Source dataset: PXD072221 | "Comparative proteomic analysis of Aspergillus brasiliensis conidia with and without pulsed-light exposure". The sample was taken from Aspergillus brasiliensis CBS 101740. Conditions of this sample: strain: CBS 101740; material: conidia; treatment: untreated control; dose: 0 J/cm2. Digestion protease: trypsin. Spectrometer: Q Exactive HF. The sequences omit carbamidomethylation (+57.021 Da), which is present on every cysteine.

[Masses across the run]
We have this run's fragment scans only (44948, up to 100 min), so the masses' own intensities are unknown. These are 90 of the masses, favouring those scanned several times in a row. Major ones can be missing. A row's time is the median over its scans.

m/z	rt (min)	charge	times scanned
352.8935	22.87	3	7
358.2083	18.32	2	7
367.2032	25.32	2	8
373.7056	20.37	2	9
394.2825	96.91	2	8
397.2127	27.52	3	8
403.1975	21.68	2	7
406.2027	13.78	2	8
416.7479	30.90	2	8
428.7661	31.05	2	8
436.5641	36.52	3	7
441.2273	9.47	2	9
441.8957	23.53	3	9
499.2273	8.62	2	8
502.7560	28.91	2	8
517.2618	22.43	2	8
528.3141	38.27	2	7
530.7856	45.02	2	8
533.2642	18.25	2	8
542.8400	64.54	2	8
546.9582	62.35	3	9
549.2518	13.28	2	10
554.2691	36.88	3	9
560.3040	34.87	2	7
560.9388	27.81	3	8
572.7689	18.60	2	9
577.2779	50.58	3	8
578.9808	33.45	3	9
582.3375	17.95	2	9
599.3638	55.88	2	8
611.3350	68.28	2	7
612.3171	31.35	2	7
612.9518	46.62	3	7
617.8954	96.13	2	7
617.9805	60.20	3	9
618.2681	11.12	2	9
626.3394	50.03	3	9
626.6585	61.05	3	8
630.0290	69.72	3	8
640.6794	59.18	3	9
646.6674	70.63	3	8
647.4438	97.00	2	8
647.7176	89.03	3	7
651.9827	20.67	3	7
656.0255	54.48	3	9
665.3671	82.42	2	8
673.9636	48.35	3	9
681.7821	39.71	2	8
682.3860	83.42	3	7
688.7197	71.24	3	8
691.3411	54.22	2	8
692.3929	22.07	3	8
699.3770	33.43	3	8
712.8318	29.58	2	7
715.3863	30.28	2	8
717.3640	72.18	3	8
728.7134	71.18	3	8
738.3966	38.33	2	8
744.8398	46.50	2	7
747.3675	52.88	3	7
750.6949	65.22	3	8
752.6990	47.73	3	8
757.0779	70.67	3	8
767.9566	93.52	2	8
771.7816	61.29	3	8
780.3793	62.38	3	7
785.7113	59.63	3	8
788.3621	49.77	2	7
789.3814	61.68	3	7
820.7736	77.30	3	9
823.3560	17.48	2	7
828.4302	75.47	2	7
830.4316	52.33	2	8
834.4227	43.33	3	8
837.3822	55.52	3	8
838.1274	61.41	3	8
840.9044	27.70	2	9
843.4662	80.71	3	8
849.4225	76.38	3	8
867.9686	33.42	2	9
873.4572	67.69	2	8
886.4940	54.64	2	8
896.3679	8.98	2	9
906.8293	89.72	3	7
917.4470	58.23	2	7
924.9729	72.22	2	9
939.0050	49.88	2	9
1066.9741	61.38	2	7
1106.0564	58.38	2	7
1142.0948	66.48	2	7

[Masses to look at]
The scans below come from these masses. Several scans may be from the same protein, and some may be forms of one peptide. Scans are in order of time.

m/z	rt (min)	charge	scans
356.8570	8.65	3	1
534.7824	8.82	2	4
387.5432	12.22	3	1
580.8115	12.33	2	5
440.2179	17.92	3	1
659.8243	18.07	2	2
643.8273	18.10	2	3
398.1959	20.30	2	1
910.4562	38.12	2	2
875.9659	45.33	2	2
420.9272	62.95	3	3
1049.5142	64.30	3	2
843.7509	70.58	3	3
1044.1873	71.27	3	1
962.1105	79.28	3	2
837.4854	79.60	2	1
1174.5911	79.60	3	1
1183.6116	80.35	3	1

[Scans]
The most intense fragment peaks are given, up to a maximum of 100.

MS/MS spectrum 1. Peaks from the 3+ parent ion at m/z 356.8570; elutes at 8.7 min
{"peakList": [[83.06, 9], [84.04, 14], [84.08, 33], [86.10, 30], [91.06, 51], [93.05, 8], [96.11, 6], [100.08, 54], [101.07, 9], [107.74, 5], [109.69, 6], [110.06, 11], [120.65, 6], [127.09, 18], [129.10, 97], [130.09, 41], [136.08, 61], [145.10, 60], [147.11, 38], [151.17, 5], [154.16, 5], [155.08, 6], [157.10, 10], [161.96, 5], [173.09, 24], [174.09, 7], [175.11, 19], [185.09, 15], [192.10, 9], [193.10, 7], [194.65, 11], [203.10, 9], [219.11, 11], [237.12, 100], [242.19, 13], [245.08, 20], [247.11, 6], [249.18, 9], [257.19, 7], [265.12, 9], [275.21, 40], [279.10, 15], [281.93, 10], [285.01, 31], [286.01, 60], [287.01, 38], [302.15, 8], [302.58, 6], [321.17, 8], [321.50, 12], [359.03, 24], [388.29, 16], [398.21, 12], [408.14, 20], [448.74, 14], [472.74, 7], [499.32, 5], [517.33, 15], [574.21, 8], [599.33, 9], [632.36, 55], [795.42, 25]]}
Call: ATTYDEIKK (prob. 99%)
Protein: Glyceraldehyde-3-phosphate dehydrogenase (ASPBRDRAFT_196232, A0A1L9UKG1)
Peak labels: 84.04 immonium E-18, 84.08 immonium K-17, 86.10 immonium L/I, 129.10 y1-18, 130.09 y1-17, 136.08 immonium Y, 145.10 a2, 147.11 y1, 155.08 b2-18, 173.09 b2, 194.65 y3(2+), 275.21 y2, 388.29 y3, 398.21 y6(2+), 408.14 internal YDE, 448.74 y7(2+), 499.32 y4-18, 517.33 y4, 632.36 y5, 795.42 y6

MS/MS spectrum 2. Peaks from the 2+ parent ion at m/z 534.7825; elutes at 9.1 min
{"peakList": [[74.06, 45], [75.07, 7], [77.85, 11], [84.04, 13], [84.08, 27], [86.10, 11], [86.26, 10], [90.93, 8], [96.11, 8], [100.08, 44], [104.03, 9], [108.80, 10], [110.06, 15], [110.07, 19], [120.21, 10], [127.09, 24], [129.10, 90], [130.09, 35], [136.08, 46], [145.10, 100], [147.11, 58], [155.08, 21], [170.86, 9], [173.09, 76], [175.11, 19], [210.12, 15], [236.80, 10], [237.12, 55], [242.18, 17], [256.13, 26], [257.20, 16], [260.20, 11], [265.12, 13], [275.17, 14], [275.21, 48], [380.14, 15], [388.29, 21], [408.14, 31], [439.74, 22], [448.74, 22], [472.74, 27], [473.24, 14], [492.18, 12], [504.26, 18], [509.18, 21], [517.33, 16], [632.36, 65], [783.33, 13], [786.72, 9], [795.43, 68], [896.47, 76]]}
Same neutral mass as scan 1, at another charge and at about the same time. Shared peaks include scan 1's b2, y1, y2, y3, y4, y5, y6 and y7(2+).
Call: ATTYDEIKK (prob. 99%)
Protein: Glyceraldehyde-3-phosphate dehydrogenase (ASPBRDRAFT_196232, A0A1L9UKG1)
Peak labels: 74.06 immonium T, 84.04 immonium E-18, 84.08 immonium K-17, 86.10 immonium L/I, 129.10 y1-18, 130.09 y1-17, 136.08 immonium Y, 145.10 a2, 147.11 y1, 155.08 b2-18, 173.09 b2, 237.12 internal TY-28, 242.18 internal IK, 256.13 b3-18, 257.20 y2-18, 265.12 internal TY, 275.21 y2, 380.14 internal TYD, 388.29 y3, 408.14 internal YDE, 439.74 y7-18(2+), 448.74 y7(2+), 509.18 internal TYDE, 517.33 y4, 632.36 y5, 795.43 y6, 896.47 y7

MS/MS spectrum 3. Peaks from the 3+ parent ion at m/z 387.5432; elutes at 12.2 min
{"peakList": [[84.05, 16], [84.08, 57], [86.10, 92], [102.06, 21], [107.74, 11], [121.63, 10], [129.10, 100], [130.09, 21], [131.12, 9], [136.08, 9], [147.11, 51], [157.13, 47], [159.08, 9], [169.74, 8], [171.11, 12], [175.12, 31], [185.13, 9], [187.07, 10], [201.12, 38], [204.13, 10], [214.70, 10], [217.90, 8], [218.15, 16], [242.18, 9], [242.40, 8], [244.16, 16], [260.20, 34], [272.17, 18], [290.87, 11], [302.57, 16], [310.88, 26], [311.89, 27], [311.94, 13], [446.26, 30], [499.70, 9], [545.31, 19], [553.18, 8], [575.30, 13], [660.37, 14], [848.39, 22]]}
Call: ALKDASEGELK (prob. 99%)
Protein: Glyceraldehyde-3-phosphate dehydrogenase (ASPBRDRAFT_196232, A0A1L9UKG1)
Peak labels: 84.05 immonium E-18, 84.08 immonium K-17, 86.10 immonium L/I, 102.06 immonium E, 129.10 y1-18, 130.09 y1-17, 147.11 y1, 157.13 a2, 185.13 b2, 242.18 y2-18, 260.20 y2, 446.26 y4, 575.30 y5, 848.39 y8

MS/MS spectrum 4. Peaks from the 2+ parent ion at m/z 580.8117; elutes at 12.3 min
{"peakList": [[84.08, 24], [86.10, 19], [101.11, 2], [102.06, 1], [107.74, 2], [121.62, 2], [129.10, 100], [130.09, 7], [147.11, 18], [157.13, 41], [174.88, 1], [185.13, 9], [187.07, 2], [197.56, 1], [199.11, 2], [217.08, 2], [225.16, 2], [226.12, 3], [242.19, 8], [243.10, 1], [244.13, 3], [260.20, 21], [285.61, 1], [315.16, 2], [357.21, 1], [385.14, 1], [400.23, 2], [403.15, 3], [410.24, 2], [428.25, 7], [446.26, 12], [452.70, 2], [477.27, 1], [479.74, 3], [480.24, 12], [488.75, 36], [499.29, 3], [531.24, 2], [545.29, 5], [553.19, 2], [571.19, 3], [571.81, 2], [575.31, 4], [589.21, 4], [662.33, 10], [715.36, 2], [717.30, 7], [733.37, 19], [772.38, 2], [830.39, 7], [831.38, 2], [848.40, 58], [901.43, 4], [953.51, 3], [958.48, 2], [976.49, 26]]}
Same neutral mass as scan 3, in a different charge state and at about the same time. Shared peaks include that scan's b2, y1, y2, y4, y5 and y8.
Call: ALKDASEGELK (prob. 99%)
Protein: Glyceraldehyde-3-phosphate dehydrogenase (ASPBRDRAFT_196232, A0A1L9UKG1)
Peak labels: 84.08 immonium K-17, 86.10 immonium L/I, 101.11 immonium K, 102.06 immonium E, 129.10 y1-18, 130.09 y1-17, 147.11 y1, 157.13 a2, 185.13 b2, 187.07 internal DA, 217.08 internal SE, 242.19 y2-18, 244.13 internal KD, 260.20 y2, 315.16 internal KDA, 357.21 internal LKD, 403.15 internal DASE, 410.24 b4-18, 428.25 b4, 446.26 y4, 479.74 y9-18(2+), 480.24 y9-17(2+), 488.75 y9(2+), 499.29 b5, 545.29 y10(2+), 571.81 precursor-18(2+), 575.31 y5, 662.33 y6, 715.36 b7, 733.37 y7, 772.38 b8, 830.39 y8-18, 848.40 y8, 901.43 b9, 958.48 y9-18, 976.49 y9

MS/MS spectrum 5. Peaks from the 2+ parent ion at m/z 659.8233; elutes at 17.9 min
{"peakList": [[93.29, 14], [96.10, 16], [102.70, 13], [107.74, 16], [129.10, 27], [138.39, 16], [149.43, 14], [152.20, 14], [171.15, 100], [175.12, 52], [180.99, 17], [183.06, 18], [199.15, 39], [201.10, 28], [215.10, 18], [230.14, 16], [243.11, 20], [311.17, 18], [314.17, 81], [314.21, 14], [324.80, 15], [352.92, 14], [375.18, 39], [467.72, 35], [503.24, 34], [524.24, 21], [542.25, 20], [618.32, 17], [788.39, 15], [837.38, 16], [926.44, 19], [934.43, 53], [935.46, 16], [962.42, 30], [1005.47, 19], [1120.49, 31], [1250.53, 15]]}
Call: VVDAPSNKDW[+31.9898]R (prob. 90%)
Protein: Glyceraldehyde-3-phosphate dehydrogenase (ASPBRDRAFT_196232, A0A1L9UKG1)
Peak labels: 171.15 a2, 175.12 y1, 199.15 b2, 215.10 internal VD, 314.17 b3, 375.18 y2-18, 467.72 y7(2+), 503.24 y8(2+), 542.25 internal PSNKD, 837.38 y6, 926.44 b9, 934.43 y7, 1005.47 y8, 1120.49 y9

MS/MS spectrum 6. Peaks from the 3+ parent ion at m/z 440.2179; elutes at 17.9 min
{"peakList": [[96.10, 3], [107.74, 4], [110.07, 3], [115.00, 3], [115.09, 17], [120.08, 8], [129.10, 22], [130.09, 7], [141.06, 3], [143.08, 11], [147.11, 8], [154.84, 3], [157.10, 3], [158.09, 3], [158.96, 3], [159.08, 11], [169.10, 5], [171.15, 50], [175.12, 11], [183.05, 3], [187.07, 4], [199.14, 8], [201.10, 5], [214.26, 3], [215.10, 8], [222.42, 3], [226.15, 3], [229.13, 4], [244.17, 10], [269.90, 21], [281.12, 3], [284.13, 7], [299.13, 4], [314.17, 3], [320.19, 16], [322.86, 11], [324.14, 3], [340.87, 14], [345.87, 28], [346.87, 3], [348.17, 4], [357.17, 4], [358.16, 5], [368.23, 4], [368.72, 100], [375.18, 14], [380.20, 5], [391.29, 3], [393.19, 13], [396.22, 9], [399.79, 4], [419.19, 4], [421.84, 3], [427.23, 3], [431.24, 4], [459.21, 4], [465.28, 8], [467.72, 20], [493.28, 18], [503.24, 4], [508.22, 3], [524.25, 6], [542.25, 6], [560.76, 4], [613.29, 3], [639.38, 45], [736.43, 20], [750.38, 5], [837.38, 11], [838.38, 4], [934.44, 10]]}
Same neutral mass as scan 5, at another charge and at about the same time. The peaks in common include scan 5's b2, b3, y1, y6, y7, y7(2+) and y8(2+).
Call: VVDAPSNKDW[+31.9898]R (prob. 90%)
Protein: Glyceraldehyde-3-phosphate dehydrogenase (ASPBRDRAFT_196232, A0A1L9UKG1)
Peak labels: 158.09 y1-17, 171.15 a2, 175.12 y1, 199.14 b2, 281.12 internal PSN-18, 299.13 internal PSN, 314.17 b3, 375.18 y2-18, 393.19 y2, 419.19 y6(2+), 459.21 y7-17(2+), 467.72 y7(2+), 503.24 y8(2+), 508.22 y3, 560.76 y9(2+), 837.38 y6, 934.44 y7

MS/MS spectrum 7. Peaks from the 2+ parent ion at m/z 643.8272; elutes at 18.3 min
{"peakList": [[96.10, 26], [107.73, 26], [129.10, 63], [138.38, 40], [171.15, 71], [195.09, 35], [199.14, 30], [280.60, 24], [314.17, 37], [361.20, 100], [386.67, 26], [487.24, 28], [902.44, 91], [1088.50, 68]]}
Compared with scan 6, this peptide measures about 31.99 Da lighter. Recurring here: scan 6's b2 and b3. Shifted by that mass, divided by the ion's charge: that scan's y2 to 361.20, y7 to 902.44, y8(2+) to 487.24.
Call: VVDAPSNKDWR (prob. 90%)
Protein: Glyceraldehyde-3-phosphate dehydrogenase (ASPBRDRAFT_196232, A0A1L9UKG1)
Peak labels: 171.15 a2, 199.14 b2, 314.17 b3, 361.20 y2, 487.24 y8(2+), 902.44 y7, 1088.50 y9

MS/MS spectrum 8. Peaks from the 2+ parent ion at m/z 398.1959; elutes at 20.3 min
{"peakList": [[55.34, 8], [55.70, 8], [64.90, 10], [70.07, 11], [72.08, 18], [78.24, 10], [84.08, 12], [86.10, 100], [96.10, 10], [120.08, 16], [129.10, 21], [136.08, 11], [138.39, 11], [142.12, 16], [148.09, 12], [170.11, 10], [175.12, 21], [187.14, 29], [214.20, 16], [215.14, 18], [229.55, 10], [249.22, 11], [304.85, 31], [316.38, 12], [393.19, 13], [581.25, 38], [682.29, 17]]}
Call: LTGMAM[+15.9949]R (prob. 95%)
Protein: Glyceraldehyde-3-phosphate dehydrogenase (ASPBRDRAFT_196232, A0A1L9UKG1)
Peak labels: 86.10 immonium L/I, 175.12 y1, 187.14 a2, 215.14 b2, 393.19 y3, 581.25 y5

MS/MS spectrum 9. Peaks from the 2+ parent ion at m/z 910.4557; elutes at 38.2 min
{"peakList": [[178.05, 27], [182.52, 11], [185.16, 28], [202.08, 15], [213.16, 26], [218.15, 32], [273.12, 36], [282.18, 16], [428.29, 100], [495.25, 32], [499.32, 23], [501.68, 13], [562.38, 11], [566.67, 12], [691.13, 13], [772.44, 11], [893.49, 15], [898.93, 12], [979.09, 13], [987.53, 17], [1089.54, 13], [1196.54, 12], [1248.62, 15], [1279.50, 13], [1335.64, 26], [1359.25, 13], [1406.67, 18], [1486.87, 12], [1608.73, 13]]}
Call: VLSNASCTTNCLAPLAK (prob. 99%)
Protein: Glyceraldehyde-3-phosphate dehydrogenase (ASPBRDRAFT_196232, A0A1L9UKG1)
Peak labels: 185.16 a2, 202.08 internal SN, 213.16 b2, 218.15 y2, 273.12 internal SNA, 282.18 b3-18, 428.29 y4, 499.32 y5, 772.44 y7, 987.53 y9, 1248.62 y11, 1335.64 y12, 1406.67 y13

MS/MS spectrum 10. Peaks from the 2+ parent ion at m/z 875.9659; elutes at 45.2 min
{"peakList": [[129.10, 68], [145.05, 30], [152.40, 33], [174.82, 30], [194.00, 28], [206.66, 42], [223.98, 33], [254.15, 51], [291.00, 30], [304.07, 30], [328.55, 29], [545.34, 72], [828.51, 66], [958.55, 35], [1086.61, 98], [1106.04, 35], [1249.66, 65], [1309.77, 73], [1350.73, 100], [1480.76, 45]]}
Call: GTIETYEEGLIVNGKK (prob. 90%)
Protein: Glyceraldehyde-3-phosphate dehydrogenase (ASPBRDRAFT_196232, A0A1L9UKG1)
Peak labels: 129.10 y1-18, 254.15 b3-18, 545.34 y5, 828.51 y8, 1086.61 y10, 1249.66 y11, 1350.73 y12

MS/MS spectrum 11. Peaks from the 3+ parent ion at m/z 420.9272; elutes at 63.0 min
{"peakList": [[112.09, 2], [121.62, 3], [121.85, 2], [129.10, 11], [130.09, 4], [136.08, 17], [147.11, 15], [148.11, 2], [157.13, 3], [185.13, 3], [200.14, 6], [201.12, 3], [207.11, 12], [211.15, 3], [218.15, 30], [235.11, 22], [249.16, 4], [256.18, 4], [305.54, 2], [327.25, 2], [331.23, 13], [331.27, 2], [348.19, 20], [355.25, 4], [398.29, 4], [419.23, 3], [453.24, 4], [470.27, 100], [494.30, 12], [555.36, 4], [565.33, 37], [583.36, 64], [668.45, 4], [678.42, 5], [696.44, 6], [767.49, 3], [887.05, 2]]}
Call: RVVDLIAYIAK (prob. 99%)
Protein: Glyceraldehyde-3-phosphate dehydrogenase (ASPBRDRAFT_196232, A0A1L9UKG1)
Peak labels: 112.09 immonium R-17, 129.10 y1-18, 130.09 y1-17, 136.08 immonium Y, 147.11 y1, 157.13 internal IA-28, 185.13 internal IA, 200.14 y2-18, 201.12 y2-17, 207.11 internal AY-28, 218.15 y2, 235.11 internal AY, 256.18 b2, 327.25 a3, 331.23 y3, 348.19 internal IAY, 355.25 b3, 419.23 internal AYIA, 453.24 b4-17, 470.27 b4, 494.30 y4, 555.36 a5, 565.33 y5, 583.36 b5, 668.45 a6, 678.42 y6, 696.44 b6, 767.49 b7

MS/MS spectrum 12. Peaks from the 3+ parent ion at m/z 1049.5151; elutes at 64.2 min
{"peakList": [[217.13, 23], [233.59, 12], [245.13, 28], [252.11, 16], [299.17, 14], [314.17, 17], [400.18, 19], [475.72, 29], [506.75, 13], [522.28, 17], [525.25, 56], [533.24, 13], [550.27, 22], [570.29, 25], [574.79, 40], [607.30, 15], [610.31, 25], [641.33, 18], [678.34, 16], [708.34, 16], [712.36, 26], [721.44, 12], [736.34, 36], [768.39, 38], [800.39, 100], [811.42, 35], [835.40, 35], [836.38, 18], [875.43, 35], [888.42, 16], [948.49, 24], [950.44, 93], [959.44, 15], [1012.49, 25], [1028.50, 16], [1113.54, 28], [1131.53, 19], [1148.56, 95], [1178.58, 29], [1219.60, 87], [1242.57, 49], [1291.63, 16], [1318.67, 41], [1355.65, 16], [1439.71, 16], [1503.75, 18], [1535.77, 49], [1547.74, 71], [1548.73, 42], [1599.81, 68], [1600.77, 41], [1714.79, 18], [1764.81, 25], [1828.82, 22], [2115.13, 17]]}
Call: NAINHGEVDVVAVNDPFIETHYAAYM[+15.9949]LK (prob. 99%)
Protein: Glyceraldehyde-3-phosphate dehydrogenase (ASPBRDRAFT_196232, A0A1L9UKG1)
Peak labels: 217.13 internal PF-28, 245.13 internal PF, 252.11 internal NH, 299.17 b3, 314.17 internal VDV, 400.18 internal AVND, 475.72 b9(2+), 506.75 y8(2+), 522.28 a5, 525.25 b10(2+), 533.24 b5-17, 550.27 b5, 570.29 y4, 574.79 b11(2+), 607.30 b6, 610.31 b12(2+), 641.33 y5, 678.34 y11(2+), 708.34 b14-17(2+), 712.36 y6, 736.34 b7, 768.39 y13-64(2+), 800.39 y13(2+), 835.40 b8, 875.43 y7, 948.49 y8-64, 950.44 b9, 1012.49 y8, 1113.54 y9, 1131.53 b11-17, 1148.56 b11, 1178.58 y10-64, 1219.60 b12, 1242.57 y10, 1318.67 b13, 1355.65 y11, 1547.74 b15, 1599.81 y13, 1714.79 y14

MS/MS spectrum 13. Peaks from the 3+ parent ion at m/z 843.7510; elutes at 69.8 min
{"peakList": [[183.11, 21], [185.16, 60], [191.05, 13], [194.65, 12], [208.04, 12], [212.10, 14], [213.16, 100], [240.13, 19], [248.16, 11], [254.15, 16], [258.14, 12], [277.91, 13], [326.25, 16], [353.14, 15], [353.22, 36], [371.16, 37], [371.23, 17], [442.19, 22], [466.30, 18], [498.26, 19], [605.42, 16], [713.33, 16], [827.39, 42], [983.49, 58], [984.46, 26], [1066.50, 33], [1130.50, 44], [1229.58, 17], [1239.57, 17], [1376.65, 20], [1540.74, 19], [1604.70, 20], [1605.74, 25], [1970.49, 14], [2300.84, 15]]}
Call: VIISAPSADAPMFVM[+15.9949]GVNNTSYTK (prob. 90%)
Protein: Glyceraldehyde-3-phosphate dehydrogenase (ASPBRDRAFT_196232, A0A1L9UKG1)
Peak labels: 185.16 a2, 213.16 b2, 248.16 y2, 326.25 b3, 371.16 internal PSAD, 442.19 internal PSADA, 466.30 b5-18, 498.26 y4, 713.33 y6, 827.39 y7, 983.49 y9, 1130.50 y10, 1229.58 y11, 1376.65 y12, 1540.74 y14-64

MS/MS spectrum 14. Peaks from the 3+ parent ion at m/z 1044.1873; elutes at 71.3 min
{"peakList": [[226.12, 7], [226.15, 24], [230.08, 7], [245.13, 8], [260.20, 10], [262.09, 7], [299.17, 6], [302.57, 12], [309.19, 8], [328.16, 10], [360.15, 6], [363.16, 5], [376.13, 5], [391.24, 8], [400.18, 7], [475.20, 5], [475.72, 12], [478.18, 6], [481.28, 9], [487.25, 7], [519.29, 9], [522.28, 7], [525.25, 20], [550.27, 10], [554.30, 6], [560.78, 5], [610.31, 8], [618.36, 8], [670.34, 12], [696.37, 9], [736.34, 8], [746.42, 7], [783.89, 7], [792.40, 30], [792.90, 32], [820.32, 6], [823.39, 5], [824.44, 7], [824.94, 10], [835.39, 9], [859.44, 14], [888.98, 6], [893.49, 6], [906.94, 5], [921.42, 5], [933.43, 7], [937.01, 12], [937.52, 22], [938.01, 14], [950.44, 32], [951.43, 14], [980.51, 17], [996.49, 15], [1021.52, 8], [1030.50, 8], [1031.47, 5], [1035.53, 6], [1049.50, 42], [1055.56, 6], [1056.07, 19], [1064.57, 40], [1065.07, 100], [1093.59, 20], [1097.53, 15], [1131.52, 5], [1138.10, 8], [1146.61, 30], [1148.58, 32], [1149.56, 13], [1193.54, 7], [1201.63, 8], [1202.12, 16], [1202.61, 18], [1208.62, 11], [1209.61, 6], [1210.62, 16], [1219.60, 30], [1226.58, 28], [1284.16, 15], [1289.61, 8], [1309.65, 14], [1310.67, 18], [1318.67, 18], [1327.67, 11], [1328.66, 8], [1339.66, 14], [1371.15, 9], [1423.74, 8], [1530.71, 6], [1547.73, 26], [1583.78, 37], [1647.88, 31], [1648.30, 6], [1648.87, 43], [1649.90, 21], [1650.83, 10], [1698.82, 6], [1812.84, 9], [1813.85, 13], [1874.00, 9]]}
Compared with scan 12, the neutral mass is about 15.98 Da lighter. Recurring here: scan 12's b9, b9(2+), b10(2+), b11, b12, b12(2+), b13 and b15. Shifted by that mass: scan 12's y4 to 554.30, y6 to 696.37, y7 to 859.44, y8 to 996.49, y9 to 1097.53.
Call: NAINHGEVDVVAVNDPFIETHYAAYMLK (prob. 90%)
Protein: Glyceraldehyde-3-phosphate dehydrogenase (ASPBRDRAFT_196232, A0A1L9UKG1)
Peak labels: 260.20 y2, 299.17 b3, 391.24 y3, 400.18 internal AVND, 475.72 b9(2+), 487.25 internal PFIE, 525.25 b10(2+), 550.27 b5, 554.30 y4, 610.31 b12(2+), 670.34 y11(2+), 696.37 y6, 736.34 b7, 783.89 y13-17(2+), 792.40 y13(2+), 792.90 y13(2+) M+1, 835.39 b8, 859.44 y7, 906.94 y15(2+), 950.44 b9, 996.49 y8, 1031.47 b10-18, 1049.50 b10, 1097.53 y9, 1148.58 b11, 1219.60 b12, 1226.58 y10, 1318.67 b13, 1339.66 y11, 1530.71 b15-17, 1547.73 b15, 1583.78 y13, 1698.82 y14, 1812.84 y15, 1813.85 y15 M+1
Likely interfering peptide: VNNM[+15.9949]SFQYPGTPKPQLTDISFQVSLGSR/3 at m/z 1043.19, with 328.16 b3, 475.20 b4, 519.29 y5, 618.36 y6, 893.49 y8, 980.51 y9, 1208.62 y11

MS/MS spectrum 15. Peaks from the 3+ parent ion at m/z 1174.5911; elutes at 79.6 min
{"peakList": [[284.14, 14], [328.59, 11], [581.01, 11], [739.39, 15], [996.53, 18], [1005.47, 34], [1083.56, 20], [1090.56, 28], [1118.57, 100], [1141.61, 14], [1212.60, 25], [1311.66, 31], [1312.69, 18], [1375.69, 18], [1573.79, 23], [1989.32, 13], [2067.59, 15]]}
Call: FFAERDPAAIPWSTTGAEYVVESTGVFTTKDK picked at isotope +1 (prob. 90%)
Protein: Glyceraldehyde-3-phosphate dehydrogenase (ASPBRDRAFT_196232, A0A1L9UKG1)
Peak labels: 739.39 y6, 996.53 y9, 1005.47 b9, 1083.56 y10, 1090.56 a10, 1118.57 b10, 1212.60 y11, 1311.66 y12, 1573.79 y14

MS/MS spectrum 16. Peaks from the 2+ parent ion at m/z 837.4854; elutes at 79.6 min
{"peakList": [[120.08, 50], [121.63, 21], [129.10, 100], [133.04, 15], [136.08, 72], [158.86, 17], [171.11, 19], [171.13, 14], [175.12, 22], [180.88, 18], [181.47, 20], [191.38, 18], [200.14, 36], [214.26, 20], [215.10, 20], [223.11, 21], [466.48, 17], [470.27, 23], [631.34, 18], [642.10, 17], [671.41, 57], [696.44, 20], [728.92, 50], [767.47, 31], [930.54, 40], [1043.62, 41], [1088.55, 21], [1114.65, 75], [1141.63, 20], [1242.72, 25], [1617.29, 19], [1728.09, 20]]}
Compared with scan 11, this peptide measures about 413.20 Da heavier. The peaks in common include scan 11's b4, b6 and b7. Moved by the same mass: scan 11's y2 to 631.34 (y6 here).
Call: RVVDLIAYIAKVDAQ (prob. 99%)
Protein: Glyceraldehyde-3-phosphate dehydrogenase (ASPBRDRAFT_196232, A0A1L9UKG1)
Peak labels: 136.08 immonium Y, 200.14 internal AK, 470.27 b4, 631.34 y6, 671.41 b12(2+), 696.44 b6, 728.92 b13(2+), 767.47 b7, 930.54 b8, 1043.62 b9, 1114.65 b10

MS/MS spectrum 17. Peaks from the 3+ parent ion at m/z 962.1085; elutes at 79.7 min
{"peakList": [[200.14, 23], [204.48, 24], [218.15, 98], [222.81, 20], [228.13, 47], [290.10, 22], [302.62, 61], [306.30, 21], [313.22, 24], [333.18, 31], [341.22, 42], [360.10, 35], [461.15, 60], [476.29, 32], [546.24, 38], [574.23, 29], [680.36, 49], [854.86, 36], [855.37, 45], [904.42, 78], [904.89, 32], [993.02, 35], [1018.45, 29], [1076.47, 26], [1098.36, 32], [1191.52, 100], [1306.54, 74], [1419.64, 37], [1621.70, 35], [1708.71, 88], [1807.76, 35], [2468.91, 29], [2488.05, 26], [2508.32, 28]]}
Call: GILGYTEDDIVSSDLN[+0.9840]GDDHSSIFDAK (prob. 90%)
Protein: Glyceraldehyde-3-phosphate dehydrogenase (ASPBRDRAFT_196232, A0A1L9UKG1)
Peak labels: 218.15 y2, 290.10 internal SSD, 313.22 a4, 333.18 y3, 341.22 b4, 360.10 internal EDD, 461.15 internal TEDD, 680.36 y6, 854.86 y16(2+), 855.37 y16(2+) M+1, 904.42 y17(2+), 1018.45 y19(2+), 1191.52 y11, 1306.54 y12, 1419.64 y13, 1621.70 y15, 1708.71 y16

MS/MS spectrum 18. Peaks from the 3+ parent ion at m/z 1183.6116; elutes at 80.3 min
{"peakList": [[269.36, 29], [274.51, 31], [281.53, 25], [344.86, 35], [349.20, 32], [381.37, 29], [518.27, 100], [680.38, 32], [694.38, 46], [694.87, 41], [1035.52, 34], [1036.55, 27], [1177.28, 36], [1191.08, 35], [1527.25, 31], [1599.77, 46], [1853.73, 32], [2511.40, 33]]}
Call: IRFFAERDPAAIPWSTTGAEYVVESTGVFTTK picked at isotope +2 (prob. 60%); none of these (prob. 40%)
Protein: Glyceraldehyde-3-phosphate dehydrogenase (ASPBRDRAFT_196232, A0A1L9UKG1), if the peptide is right
Peak labels: 349.20 y3, 518.27 b8(2+), 694.38 b12(2+), 1035.52 b8, 1177.28 precursor-17(3+), 1599.77 b29(2+)

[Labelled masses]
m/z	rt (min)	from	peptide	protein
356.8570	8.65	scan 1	ATTYDEIKK	Glyceraldehyde-3-phosphate dehydrogenase (A0A1L9UKG1)
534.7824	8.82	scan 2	ATTYDEIKK	Glyceraldehyde-3-phosphate dehydrogenase (A0A1L9UKG1)
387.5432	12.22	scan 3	ALKDASEGELK	Glyceraldehyde-3-phosphate dehydrogenase (A0A1L9UKG1)
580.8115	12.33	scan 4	ALKDASEGELK	Glyceraldehyde-3-phosphate dehydrogenase (A0A1L9UKG1)
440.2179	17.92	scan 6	VVDAPSNKDW[+31.9898]R	Glyceraldehyde-3-phosphate dehydrogenase (A0A1L9UKG1)
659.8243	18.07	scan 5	VVDAPSNKDW[+31.9898]R	Glyceraldehyde-3-phosphate dehydrogenase (A0A1L9UKG1)
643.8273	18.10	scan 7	VVDAPSNKDWR	Glyceraldehyde-3-phosphate dehydrogenase (A0A1L9UKG1)
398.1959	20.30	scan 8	LTGMAM[+15.9949]R	Glyceraldehyde-3-phosphate dehydrogenase (A0A1L9UKG1)
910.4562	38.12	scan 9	VLSNASCTTNCLAPLAK	Glyceraldehyde-3-phosphate dehydrogenase (A0A1L9UKG1)
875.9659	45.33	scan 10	GTIETYEEGLIVNGKK	Glyceraldehyde-3-phosphate dehydrogenase (A0A1L9UKG1)
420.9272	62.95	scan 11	RVVDLIAYIAK	Glyceraldehyde-3-phosphate dehydrogenase (A0A1L9UKG1)
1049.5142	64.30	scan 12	NAINHGEVDVVAVNDPFIETHYAAYM[+15.9949]LK	Glyceraldehyde-3-phosphate dehydrogenase (A0A1L9UKG1)
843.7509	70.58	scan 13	VIISAPSADAPMFVM[+15.9949]GVNNTSYTK	Glyceraldehyde-3-phosphate dehydrogenase (A0A1L9UKG1)
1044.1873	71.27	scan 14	NAINHGEVDVVAVNDPFIETHYAAYMLK	Glyceraldehyde-3-phosphate dehydrogenase (A0A1L9UKG1)
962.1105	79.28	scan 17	GILGYTEDDIVSSDLN[+0.9840]GDDHSSIFDAK	Glyceraldehyde-3-phosphate dehydrogenase (A0A1L9UKG1)
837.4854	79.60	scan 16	RVVDLIAYIAKVDAQ	Glyceraldehyde-3-phosphate dehydrogenase (A0A1L9UKG1)
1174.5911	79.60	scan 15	FFAERDPAAIPWSTTGAEYVVESTGVFTTKDK picked at isotope +1	Glyceraldehyde-3-phosphate dehydrogenase (A0A1L9UKG1)
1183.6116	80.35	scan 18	IRFFAERDPAAIPWSTTGAEYVVESTGVFTTK picked at isotope +2 (uncertain)	Glyceraldehyde-3-phosphate dehydrogenase (A0A1L9UKG1), if the peptide is right

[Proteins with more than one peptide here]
- Scans 1, 2, 3, 4, 5, 6, 7, 8, 9, 10, 11, 12, 13, 14, 15, 16 and 17: 12 peptides of Glyceraldehyde-3-phosphate dehydrogenase (ASPBRDRAFT_196232, A0A1L9UKG1). These scans cover residues 20-47, 57-72, 75-106, 118-141, 145-161, 186-196, 227-233, 251-297 and 322-336 of its 336 residues. Scan 18 may belong here too.